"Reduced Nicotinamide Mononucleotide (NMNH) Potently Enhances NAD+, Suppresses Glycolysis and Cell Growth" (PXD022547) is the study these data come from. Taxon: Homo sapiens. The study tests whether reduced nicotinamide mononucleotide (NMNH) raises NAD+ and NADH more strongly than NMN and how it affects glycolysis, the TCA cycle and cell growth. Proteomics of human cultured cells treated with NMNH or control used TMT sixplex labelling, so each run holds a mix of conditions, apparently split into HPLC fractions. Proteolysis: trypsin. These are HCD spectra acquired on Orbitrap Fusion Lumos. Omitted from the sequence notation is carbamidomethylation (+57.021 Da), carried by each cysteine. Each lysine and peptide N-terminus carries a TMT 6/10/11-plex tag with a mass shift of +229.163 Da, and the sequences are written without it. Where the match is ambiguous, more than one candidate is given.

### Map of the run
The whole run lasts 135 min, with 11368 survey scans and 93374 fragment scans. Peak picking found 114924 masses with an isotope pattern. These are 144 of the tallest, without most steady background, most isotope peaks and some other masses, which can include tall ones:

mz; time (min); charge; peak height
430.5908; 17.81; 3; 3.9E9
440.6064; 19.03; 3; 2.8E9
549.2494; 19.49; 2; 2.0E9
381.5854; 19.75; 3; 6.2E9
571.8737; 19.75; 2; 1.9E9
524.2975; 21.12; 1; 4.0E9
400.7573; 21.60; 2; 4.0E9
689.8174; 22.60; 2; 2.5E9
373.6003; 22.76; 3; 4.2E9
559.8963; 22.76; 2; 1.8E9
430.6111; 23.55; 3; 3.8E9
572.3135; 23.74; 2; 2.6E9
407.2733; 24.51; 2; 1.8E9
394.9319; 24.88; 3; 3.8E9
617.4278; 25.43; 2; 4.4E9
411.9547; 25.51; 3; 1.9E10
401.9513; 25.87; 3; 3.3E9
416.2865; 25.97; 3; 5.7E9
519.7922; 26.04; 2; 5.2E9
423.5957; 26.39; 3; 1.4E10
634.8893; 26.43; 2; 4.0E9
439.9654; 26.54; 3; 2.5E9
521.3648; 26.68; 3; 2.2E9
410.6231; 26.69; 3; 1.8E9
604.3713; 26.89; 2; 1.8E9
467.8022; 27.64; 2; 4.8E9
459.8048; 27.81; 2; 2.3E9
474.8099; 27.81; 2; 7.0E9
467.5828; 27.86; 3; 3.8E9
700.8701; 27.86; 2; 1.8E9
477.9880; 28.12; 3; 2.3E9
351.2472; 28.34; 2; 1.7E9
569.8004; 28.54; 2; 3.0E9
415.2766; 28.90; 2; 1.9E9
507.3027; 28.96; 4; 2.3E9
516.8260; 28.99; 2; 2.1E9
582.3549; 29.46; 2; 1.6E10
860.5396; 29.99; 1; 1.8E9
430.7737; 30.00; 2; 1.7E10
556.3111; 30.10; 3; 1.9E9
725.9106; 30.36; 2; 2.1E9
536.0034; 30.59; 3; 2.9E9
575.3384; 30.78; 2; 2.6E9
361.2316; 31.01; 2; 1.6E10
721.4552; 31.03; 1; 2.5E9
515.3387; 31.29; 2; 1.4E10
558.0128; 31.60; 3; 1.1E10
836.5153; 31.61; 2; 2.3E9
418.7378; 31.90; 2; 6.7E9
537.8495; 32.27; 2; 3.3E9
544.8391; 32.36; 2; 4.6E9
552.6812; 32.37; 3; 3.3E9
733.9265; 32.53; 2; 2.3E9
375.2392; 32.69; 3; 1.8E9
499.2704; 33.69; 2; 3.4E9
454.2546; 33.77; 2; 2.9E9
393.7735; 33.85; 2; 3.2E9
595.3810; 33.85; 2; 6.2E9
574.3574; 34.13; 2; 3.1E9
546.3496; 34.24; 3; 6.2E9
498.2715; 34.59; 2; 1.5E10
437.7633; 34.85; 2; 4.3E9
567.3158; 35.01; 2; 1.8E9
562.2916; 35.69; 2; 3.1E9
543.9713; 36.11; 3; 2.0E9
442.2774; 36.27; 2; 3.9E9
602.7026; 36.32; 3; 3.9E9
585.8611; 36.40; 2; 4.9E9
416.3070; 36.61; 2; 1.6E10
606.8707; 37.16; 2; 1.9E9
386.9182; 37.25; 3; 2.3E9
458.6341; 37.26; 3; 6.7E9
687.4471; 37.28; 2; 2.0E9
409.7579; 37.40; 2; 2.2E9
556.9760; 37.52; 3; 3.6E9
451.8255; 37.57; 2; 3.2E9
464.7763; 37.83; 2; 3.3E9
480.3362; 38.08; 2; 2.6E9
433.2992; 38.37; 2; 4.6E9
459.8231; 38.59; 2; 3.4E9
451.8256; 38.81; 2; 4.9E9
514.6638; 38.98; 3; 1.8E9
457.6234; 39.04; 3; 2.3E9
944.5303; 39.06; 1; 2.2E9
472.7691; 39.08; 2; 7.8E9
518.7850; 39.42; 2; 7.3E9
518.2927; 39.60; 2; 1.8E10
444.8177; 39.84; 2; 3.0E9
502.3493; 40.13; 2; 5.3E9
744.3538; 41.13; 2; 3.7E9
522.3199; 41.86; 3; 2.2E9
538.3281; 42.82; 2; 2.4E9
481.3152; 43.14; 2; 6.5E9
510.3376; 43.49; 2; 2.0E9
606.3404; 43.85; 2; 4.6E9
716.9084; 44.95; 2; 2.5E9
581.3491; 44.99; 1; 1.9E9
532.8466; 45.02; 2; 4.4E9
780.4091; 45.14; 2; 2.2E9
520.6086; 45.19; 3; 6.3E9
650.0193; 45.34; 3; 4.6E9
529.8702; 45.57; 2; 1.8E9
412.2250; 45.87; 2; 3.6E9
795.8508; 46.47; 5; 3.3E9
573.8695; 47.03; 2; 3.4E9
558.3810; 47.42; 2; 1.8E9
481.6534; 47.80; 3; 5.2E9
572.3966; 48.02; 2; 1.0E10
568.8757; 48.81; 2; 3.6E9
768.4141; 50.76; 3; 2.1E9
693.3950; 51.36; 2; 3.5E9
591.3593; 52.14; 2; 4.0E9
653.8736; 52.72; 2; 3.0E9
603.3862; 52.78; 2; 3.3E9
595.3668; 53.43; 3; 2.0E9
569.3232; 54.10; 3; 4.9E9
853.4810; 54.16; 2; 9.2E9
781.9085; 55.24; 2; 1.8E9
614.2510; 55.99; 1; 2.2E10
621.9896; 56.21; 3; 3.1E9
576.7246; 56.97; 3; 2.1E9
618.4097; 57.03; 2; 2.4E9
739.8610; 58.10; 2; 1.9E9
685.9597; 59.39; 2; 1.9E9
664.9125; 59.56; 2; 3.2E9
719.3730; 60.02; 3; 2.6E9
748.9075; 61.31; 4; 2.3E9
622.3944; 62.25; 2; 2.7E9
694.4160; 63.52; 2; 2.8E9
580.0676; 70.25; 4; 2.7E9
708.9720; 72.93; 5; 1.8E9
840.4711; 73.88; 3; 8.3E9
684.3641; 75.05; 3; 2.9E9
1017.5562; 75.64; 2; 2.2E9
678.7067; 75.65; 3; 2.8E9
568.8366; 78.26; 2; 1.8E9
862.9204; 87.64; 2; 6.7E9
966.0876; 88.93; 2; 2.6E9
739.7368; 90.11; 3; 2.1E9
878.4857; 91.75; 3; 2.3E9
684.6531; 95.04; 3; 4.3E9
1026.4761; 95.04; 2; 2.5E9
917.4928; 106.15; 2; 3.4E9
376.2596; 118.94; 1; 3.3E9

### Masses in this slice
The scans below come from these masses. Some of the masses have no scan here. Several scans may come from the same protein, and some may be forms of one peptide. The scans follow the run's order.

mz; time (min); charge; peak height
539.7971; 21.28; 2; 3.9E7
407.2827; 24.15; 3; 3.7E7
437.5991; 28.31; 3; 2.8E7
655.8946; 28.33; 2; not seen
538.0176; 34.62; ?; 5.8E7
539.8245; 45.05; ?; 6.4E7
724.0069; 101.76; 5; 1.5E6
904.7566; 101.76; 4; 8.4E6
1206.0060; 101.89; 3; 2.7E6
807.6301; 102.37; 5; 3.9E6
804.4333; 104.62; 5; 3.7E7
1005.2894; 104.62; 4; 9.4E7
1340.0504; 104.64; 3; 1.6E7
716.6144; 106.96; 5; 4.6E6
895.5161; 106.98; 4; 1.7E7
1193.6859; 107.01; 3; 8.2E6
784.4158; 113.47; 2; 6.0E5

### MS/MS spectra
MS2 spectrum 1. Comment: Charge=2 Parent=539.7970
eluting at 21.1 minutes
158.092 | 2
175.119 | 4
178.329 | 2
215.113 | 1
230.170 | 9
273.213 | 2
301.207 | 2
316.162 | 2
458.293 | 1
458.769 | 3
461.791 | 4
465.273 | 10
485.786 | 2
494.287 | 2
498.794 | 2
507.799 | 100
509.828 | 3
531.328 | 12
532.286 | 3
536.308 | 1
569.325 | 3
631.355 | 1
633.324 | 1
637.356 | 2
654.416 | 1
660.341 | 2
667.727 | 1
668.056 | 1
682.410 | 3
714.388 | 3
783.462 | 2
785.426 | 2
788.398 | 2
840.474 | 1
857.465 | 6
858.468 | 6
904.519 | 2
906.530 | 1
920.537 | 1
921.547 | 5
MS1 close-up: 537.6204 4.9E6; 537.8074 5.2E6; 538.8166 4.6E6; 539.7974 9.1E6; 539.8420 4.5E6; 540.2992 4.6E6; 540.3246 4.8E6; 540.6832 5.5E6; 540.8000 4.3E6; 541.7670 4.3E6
Labelled peaks: 175.119 -> y1, 631.355 -> y6, 301.207 -> b1, 633.324 -> b4, 158.092 -> y1-NH3, 215.113 -> y2-NH3, 316.162 -> y3-NH3, 714.388 -> y7-CH4SO, 569.325 -> b4-CH4SO, 682.410 -> b5-CH4SO, 783.462 -> b6-CH4SO, 840.474 -> b7-CH4SO, 273.213 -> a1, 507.799 -> p-CH4SO 2+, 230.170 -> intact tag
Best candidate: AM[+15.9949]QGLTGR
Probability correct: 0.90
Not ruled out: nothing close
Source protein: Splicing factor U2AF 65 kDa subunit (U2AF2, P26368)

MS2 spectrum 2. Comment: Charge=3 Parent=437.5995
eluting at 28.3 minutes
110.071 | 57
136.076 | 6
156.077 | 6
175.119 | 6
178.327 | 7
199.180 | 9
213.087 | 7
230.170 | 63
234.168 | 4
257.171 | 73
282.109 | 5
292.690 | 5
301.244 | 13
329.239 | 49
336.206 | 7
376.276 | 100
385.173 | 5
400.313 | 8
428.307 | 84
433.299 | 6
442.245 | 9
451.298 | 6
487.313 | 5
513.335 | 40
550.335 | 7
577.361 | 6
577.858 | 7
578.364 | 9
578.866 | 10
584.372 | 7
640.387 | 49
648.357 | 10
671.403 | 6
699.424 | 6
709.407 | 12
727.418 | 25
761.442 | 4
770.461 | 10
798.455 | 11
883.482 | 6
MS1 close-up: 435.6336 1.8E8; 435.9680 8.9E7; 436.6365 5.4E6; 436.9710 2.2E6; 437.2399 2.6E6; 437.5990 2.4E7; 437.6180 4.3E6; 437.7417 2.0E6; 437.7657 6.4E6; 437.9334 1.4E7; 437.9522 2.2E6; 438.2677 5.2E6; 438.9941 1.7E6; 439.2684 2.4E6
Labelled peaks: 376.276 -> y1, 513.335 -> y2, 257.171 -> y2 2+, 584.372 -> y3, 292.690 -> y3 2+, 671.403 -> y4, 336.206 -> y4 2+, 883.482 -> y6, 442.245 -> y6 2+, 329.239 -> b1, 428.307 -> b2, 640.387 -> b4, 727.418 -> b5, 798.455 -> b6, 709.407 -> b5-H2O, 301.244 -> a1, 400.313 -> a2, 699.424 -> a5, 770.461 -> a6, 213.087 -> int(PD), 110.071 -> H immonium, 230.170 -> intact tag
Best candidate: VVPDSAHK
Probability correct: 0.99
Not ruled out: nothing close
Source protein: Splicing factor U2AF 65 kDa subunit (U2AF2, P26368)

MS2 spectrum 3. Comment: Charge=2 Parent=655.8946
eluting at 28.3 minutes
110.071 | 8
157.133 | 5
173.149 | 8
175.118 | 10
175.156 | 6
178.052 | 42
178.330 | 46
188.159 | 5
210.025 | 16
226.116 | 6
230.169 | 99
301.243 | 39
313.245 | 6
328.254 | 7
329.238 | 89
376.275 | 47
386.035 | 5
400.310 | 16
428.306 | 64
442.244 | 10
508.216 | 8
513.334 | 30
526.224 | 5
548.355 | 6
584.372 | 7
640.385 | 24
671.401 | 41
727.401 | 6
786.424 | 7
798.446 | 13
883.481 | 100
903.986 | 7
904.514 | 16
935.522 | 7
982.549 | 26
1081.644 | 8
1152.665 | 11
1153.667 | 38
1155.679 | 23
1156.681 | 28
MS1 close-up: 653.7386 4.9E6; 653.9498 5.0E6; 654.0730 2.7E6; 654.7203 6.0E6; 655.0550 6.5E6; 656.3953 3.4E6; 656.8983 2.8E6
Same neutral mass as scan 2, in a different charge state and at about the same time. Shared peaks include scan 2's b4, b6, y1, y2, y3, y4, y6 and y6 2+.
Labelled peaks: 376.275 -> y1, 513.334 -> y2, 584.372 -> y3, 671.401 -> y4, 786.424 -> y5, 883.481 -> y6, 442.244 -> y6 2+, 982.549 -> y7, 329.238 -> b1, 428.306 -> b2, 640.385 -> b4, 798.446 -> b6, 301.243 -> a1, 400.310 -> a2, 508.216 -> int(PDSAH), 110.071 -> H immonium, 230.169 -> intact tag
Best candidate: VVPDSAHK
Probability correct: 0.99
Not ruled out: nothing close
Source protein: Splicing factor U2AF 65 kDa subunit (U2AF2, P26368)

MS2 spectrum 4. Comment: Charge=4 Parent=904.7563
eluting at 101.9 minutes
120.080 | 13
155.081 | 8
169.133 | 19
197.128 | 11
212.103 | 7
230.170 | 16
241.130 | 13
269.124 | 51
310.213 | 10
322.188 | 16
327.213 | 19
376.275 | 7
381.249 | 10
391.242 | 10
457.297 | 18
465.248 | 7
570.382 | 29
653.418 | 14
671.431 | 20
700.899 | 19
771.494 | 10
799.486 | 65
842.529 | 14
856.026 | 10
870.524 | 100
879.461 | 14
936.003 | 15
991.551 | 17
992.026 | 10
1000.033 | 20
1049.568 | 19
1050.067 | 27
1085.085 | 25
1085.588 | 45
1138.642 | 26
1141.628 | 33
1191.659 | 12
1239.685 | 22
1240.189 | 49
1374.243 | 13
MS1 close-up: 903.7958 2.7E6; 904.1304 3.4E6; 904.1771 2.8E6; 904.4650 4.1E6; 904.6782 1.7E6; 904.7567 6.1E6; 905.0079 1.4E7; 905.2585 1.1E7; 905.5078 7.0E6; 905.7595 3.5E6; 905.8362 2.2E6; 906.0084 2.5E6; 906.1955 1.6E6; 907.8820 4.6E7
Labelled peaks: 322.188 -> y2, 465.248 -> y7 2+, 700.899 -> y9 2+, 879.461 -> y12 2+, 936.003 -> y13 2+, 1000.033 -> y14 2+, 1049.568 -> y15 2+, 1085.085 -> y16 2+, 1141.628 -> y17 2+, 1239.685 -> y19 2+, 457.297 -> b3, 570.382 -> b4, 671.431 -> b5, 799.486 -> b6, 870.524 -> b7, 1138.642 -> b10, 653.418 -> b5-H2O, 771.494 -> a6, 842.529 -> a7, 155.081 -> int(PG), 169.133 -> int(PV-CO), 197.128 -> int(PV), 212.103 -> int(NP), 269.124 -> int(PGN), 310.213 -> int(PVL), 381.249 -> int(PVLA), 120.080 -> F immonium, 230.170 -> intact tag, 1050.067 -> y15 2+ M+1, 1085.588 -> y16 2+ M+1, 1240.189 -> y19 2+ M+1
Best candidate: LGGLTQAPGNPVLAVQINQDKNFAFLEFR
Probability correct: 0.99
Not ruled out: nothing close
Source protein: Splicing factor U2AF 65 kDa subunit (U2AF2, P26368)

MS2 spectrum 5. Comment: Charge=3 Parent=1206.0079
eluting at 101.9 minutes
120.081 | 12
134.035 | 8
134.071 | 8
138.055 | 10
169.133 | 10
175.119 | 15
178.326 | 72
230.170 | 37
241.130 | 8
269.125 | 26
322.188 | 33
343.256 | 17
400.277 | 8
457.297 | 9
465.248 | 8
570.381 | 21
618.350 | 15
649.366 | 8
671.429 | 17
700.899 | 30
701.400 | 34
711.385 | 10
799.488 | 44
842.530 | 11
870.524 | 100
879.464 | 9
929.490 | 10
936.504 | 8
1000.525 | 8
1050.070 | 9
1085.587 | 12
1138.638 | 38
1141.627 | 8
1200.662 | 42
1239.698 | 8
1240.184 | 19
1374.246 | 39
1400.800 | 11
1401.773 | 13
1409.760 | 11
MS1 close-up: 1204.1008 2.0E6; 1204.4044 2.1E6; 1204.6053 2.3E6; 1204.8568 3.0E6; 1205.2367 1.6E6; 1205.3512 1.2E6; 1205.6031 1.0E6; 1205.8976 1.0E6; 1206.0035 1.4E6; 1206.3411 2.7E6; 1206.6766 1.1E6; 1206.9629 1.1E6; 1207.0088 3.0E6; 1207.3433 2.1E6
The same neutral mass as scan 4, in a different charge state and at about the same time. Shared peaks include that scan's b7, b10, y2, y7 2+, y9 2+, y12 2+, y17 2+ and y19 2+.
Labelled peaks: 175.119 -> y1, 322.188 -> y2, 711.385 -> y5, 929.490 -> y7, 465.248 -> y7 2+, 1400.800 -> y9, 700.899 -> y9 2+, 879.464 -> y12 2+, 1141.627 -> y17 2+, 1239.698 -> y19 2+, 343.256 -> b1, 400.277 -> b2, 457.297 -> b3, 570.381 -> b4, 671.429 -> b5, 799.488 -> b6, 870.524 -> b7, 1138.638 -> b10, 842.530 -> a7, 269.125 -> int(PGN), 120.081 -> F immonium, 230.170 -> intact tag, 701.400 -> y9 2+ M+1
Best candidate: LGGLTQAPGNPVLAVQINQDKNFAFLEFR
Probability correct: 0.99
Not ruled out: nothing close
Source protein: Splicing factor U2AF 65 kDa subunit (U2AF2, P26368)

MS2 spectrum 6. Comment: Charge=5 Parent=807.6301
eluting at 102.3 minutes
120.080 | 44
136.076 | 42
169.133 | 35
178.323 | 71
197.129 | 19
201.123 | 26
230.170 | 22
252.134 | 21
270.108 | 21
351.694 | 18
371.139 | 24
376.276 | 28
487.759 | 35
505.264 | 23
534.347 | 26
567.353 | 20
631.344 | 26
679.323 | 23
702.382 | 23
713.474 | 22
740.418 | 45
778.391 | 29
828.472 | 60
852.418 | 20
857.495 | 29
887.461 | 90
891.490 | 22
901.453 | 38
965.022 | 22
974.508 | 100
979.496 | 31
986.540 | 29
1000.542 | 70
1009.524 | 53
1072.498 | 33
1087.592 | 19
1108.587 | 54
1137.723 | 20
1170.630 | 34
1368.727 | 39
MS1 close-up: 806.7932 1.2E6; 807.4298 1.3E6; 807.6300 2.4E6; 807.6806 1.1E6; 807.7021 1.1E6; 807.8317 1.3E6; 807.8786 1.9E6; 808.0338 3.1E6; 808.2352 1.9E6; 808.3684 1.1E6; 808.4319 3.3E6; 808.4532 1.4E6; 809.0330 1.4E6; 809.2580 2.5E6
Labelled peaks: 679.323 -> y6, 778.391 -> y7, 974.508 -> y9, 487.759 -> y9 2+, 1170.630 -> y11, 1368.727 -> y13, 631.344 -> b4, 702.382 -> b5, 887.461 -> b7, 1000.542 -> b8, 270.108 -> int(PDG), 567.353 -> int(PATALL), 230.170 -> intact tag
Best candidate: AMQAAGQIPATALLPTM[+15.9949]TPDGLAVTPTPVPVVGSQMTR
Probability correct: 0.60
Not ruled out: anything else 0.40
Source protein: Splicing factor U2AF 65 kDa subunit (U2AF2, P26368), if the peptide is right

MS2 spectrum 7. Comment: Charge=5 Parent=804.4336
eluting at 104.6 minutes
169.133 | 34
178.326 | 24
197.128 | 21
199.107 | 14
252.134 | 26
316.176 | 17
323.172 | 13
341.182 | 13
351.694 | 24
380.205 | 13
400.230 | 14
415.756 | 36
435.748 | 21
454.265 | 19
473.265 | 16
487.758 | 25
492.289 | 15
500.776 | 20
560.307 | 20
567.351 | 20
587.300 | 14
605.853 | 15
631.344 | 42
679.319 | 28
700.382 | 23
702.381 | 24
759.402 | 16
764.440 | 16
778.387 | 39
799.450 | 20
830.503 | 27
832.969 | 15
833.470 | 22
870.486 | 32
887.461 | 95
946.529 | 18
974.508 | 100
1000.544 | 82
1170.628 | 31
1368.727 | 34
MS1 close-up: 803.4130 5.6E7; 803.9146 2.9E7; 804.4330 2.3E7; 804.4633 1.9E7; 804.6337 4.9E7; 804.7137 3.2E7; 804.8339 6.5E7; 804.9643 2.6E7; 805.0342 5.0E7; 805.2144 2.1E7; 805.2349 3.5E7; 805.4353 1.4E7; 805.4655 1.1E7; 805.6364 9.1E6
Labelled peaks: 679.319 -> y6, 778.387 -> y7, 974.508 -> y9, 487.758 -> y9 2+, 1170.628 -> y11, 1368.727 -> y13, 560.307 -> b3, 631.344 -> b4, 702.381 -> b5, 759.402 -> b6, 887.461 -> b7, 1000.544 -> b8, 169.133 -> int(PV-CO), 197.128 -> int(PV), 199.107 -> int(PT), 341.182 -> int(PATA), 454.265 -> int(PATAL), 567.351 -> int(PATALL)
Best candidate: AMQAAGQIPATALLPTMTPDGLAVTPTPVPVVGSQMTR
Probability correct: 0.90
Not ruled out: nothing close
Source protein: Splicing factor U2AF 65 kDa subunit (U2AF2, P26368)

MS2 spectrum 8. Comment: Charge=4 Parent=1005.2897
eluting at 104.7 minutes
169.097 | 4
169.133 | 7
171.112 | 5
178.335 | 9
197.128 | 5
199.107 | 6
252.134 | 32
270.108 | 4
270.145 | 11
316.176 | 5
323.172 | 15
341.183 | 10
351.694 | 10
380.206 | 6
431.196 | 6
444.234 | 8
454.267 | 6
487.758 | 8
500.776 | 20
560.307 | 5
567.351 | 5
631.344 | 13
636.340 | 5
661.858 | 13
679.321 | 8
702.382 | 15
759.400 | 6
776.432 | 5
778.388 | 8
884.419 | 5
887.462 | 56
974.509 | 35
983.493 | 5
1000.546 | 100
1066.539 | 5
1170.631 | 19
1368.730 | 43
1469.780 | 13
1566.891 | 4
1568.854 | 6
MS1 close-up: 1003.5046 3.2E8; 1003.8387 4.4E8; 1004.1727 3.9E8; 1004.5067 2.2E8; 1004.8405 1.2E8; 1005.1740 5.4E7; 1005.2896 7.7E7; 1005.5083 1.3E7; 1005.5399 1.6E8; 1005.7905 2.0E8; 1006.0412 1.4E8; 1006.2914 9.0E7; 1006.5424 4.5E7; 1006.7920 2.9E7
The same neutral mass as scan 7, at another charge and at about the same time. Recurring here: scan 7's b7, b8, y6, y7, y9, y9 2+, y11 and y13.
Labelled peaks: 679.321 -> y6, 778.388 -> y7, 974.509 -> y9, 487.758 -> y9 2+, 1170.631 -> y11, 636.340 -> y12 2+, 1368.730 -> y13, 1469.780 -> y14, 1568.854 -> y15, 560.307 -> b3, 631.344 -> b4, 702.382 -> b5, 759.400 -> b6, 887.462 -> b7, 1000.546 -> b8, 1566.891 -> b14, 169.097 -> int(PA), 169.133 -> int(PV-CO), 171.112 -> int(GL), 197.128 -> int(PV), 199.107 -> int(PT), 252.134 -> int(PAT-H2O), 270.108 -> int(PDG), 270.145 -> int(PAT), 341.183 -> int(PATA), 431.196 -> int(PTMT), 454.267 -> int(PATAL), 567.351 -> int(PATALL)
Best candidate: AMQAAGQIPATALLPTMTPDGLAVTPTPVPVVGSQMTR
Probability correct: 0.90
Not ruled out: nothing close
Source protein: Splicing factor U2AF 65 kDa subunit (U2AF2, P26368)

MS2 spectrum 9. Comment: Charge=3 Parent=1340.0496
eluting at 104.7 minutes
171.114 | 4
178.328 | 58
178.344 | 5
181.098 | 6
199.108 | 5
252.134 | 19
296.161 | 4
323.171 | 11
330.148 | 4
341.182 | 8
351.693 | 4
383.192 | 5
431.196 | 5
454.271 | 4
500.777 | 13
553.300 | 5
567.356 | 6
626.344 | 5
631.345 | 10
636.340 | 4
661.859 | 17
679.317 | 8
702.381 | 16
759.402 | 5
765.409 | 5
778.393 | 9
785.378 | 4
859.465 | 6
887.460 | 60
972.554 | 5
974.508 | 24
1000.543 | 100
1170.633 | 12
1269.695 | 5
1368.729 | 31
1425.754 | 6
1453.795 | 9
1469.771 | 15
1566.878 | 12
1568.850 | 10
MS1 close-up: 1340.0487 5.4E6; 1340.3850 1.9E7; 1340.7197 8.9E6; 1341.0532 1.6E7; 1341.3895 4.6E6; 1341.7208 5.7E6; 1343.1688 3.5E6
The same neutral mass as scan 8, in a different charge state and at about the same time. Shared peaks include that scan's y6, y7, y9, y11, y12 2+, y13, y14 and y15.
Labelled peaks: 679.317 -> y6, 778.393 -> y7, 974.508 -> y9, 1170.633 -> y11, 636.340 -> y12 2+, 1368.729 -> y13, 1469.771 -> y14, 1568.850 -> y15, 1425.754 -> y28 2+, 631.345 -> b4, 702.381 -> b5, 759.402 -> b6, 887.460 -> b7, 1000.543 -> b8, 1269.695 -> b11, 1453.795 -> b13, 1566.878 -> b14, 859.465 -> a7, 972.554 -> a8, 171.114 -> int(GL), 181.098 -> int(PT-H2O), 199.108 -> int(PT), 296.161 -> int(PTP), 330.148 -> int(PTM), 341.182 -> int(PATA), 383.192 -> int(PDGL), 431.196 -> int(PTMT), 553.300 -> int(PDGLAV)
Best candidate: AMQAAGQIPATALLPTMTPDGLAVTPTPVPVVGSQMTR
Probability correct: 0.90
Not ruled out: nothing close
Source protein: Splicing factor U2AF 65 kDa subunit (U2AF2, P26368)

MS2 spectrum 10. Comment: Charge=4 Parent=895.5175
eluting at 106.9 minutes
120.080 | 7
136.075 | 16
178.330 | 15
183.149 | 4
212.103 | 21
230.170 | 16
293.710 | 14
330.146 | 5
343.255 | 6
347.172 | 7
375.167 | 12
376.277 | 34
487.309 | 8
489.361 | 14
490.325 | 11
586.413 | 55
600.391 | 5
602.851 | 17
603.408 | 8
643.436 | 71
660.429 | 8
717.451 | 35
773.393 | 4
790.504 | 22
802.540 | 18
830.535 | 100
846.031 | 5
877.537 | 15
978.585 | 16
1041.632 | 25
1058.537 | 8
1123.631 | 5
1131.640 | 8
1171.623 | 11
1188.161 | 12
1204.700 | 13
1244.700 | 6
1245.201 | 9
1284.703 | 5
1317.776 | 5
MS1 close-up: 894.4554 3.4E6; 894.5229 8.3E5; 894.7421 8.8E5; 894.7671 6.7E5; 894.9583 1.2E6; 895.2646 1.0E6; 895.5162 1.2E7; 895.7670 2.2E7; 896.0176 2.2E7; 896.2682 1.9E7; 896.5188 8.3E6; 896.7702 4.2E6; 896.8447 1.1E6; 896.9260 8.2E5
Labelled peaks: 376.277 -> y1, 489.361 -> y2, 586.413 -> y3, 293.710 -> y3 2+, 643.436 -> y4, 790.504 -> y5, 877.537 -> y6, 978.585 -> y7, 846.031 -> y11 2+, 1131.640 -> y16 2+, 343.255 -> b1, 490.325 -> b2, 603.408 -> b3, 660.429 -> b4, 717.451 -> b5, 830.535 -> b6, 1041.632 -> b8, 1204.700 -> b9, 1317.776 -> b10, 1123.631 -> b16 2+, 1188.161 -> b17 2+, 1244.700 -> b18 2+, 802.540 -> a6, 212.103 -> int(PN), 375.167 -> int(PNY), 487.309 -> int(KE), 600.391 -> int(KEL), 120.080 -> F immonium, 136.075 -> Y immonium, 230.170 -> intact tag, 1245.201 -> b18 2+ M+1
Best candidate: LFIGGLPNYLNDDQVKELLTSFGPLK
Probability correct: 0.99
Not ruled out: nothing close
Source protein: Splicing factor U2AF 65 kDa subunit (U2AF2, P26368)

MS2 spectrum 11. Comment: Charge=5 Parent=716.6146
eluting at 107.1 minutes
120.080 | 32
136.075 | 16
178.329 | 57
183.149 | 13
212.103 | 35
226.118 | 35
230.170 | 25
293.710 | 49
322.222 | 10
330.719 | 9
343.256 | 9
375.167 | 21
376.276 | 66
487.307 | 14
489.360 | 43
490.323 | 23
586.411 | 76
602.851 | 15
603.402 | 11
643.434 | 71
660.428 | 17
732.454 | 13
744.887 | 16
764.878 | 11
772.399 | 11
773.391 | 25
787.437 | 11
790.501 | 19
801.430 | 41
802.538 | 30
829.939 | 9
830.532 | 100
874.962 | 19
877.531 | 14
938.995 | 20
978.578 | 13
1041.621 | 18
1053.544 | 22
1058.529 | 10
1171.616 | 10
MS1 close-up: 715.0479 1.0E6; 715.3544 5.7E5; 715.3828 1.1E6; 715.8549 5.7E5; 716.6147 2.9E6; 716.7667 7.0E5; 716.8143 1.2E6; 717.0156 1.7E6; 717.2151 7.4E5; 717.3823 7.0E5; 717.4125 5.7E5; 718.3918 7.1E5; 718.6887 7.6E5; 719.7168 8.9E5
Same neutral mass as scan 10, in a different charge state and at about the same time. The peaks in common include that scan's y1, y2, y3, y3 2+, y4, y5, y6 and y7.
Labelled peaks: 376.276 -> y1, 489.360 -> y2, 586.411 -> y3, 293.710 -> y3 2+, 643.434 -> y4, 322.222 -> y4 2+, 790.501 -> y5, 877.531 -> y6, 978.578 -> y7, 343.256 -> b1, 490.323 -> b2, 603.402 -> b3, 660.428 -> b4, 830.532 -> b6, 1041.621 -> b8, 802.538 -> a6, 212.103 -> int(PN), 375.167 -> int(PNY), 487.307 -> int(KE), 120.080 -> F immonium, 136.075 -> Y immonium, 230.170 -> intact tag
Best candidate: LFIGGLPNYLNDDQVKELLTSFGPLK
Probability correct: 0.99
Not ruled out: nothing close
Source protein: Splicing factor U2AF 65 kDa subunit (U2AF2, P26368)

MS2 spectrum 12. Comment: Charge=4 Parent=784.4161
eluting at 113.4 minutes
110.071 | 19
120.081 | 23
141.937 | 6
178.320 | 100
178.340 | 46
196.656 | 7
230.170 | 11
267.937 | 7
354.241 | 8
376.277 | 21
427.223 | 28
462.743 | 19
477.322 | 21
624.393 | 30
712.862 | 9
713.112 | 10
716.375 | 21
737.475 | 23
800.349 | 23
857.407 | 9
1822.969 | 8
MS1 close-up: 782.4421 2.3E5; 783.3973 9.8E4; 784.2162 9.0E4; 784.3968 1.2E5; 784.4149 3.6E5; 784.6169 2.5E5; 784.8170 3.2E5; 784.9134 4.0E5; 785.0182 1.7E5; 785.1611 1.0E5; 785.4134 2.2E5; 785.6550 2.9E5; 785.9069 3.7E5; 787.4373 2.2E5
Labelled peaks: -
Best candidate: unassigned

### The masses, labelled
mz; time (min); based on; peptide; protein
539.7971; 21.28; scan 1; AM[+15.9949]QGLTGR; U2AF2
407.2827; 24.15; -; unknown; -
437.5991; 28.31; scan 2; VVPDSAHK; U2AF2
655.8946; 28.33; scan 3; VVPDSAHK; U2AF2
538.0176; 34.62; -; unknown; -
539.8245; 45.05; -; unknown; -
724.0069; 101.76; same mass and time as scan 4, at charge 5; LGGLTQAPGNPVLAVQINQDKNFAFLEFR; U2AF2
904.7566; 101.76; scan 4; LGGLTQAPGNPVLAVQINQDKNFAFLEFR; U2AF2
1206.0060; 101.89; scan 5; LGGLTQAPGNPVLAVQINQDKNFAFLEFR; U2AF2
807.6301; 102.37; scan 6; AMQAAGQIPATALLPTM[+15.9949]TPDGLAVTPTPVPVVGSQMTR (uncertain); U2AF2, if the peptide is right
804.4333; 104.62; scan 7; AMQAAGQIPATALLPTMTPDGLAVTPTPVPVVGSQMTR; U2AF2
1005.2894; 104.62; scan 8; AMQAAGQIPATALLPTMTPDGLAVTPTPVPVVGSQMTR; U2AF2
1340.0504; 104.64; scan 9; AMQAAGQIPATALLPTMTPDGLAVTPTPVPVVGSQMTR; U2AF2
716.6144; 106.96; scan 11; LFIGGLPNYLNDDQVKELLTSFGPLK; U2AF2
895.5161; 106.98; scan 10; LFIGGLPNYLNDDQVKELLTSFGPLK; U2AF2
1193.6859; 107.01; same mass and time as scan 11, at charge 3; LFIGGLPNYLNDDQVKELLTSFGPLK; U2AF2
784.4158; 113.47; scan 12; unknown; -

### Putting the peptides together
- Scans 1, 2, 3, 4, 5, 7, 8, 9, 10 and 11: 5 peptides of Splicing factor U2AF 65 kDa subunit (U2AF2, P26368). These scans cover residues 109-146, 175-203, 253-286 and 445-452 of its 475 residues. Scan 6 may belong here too.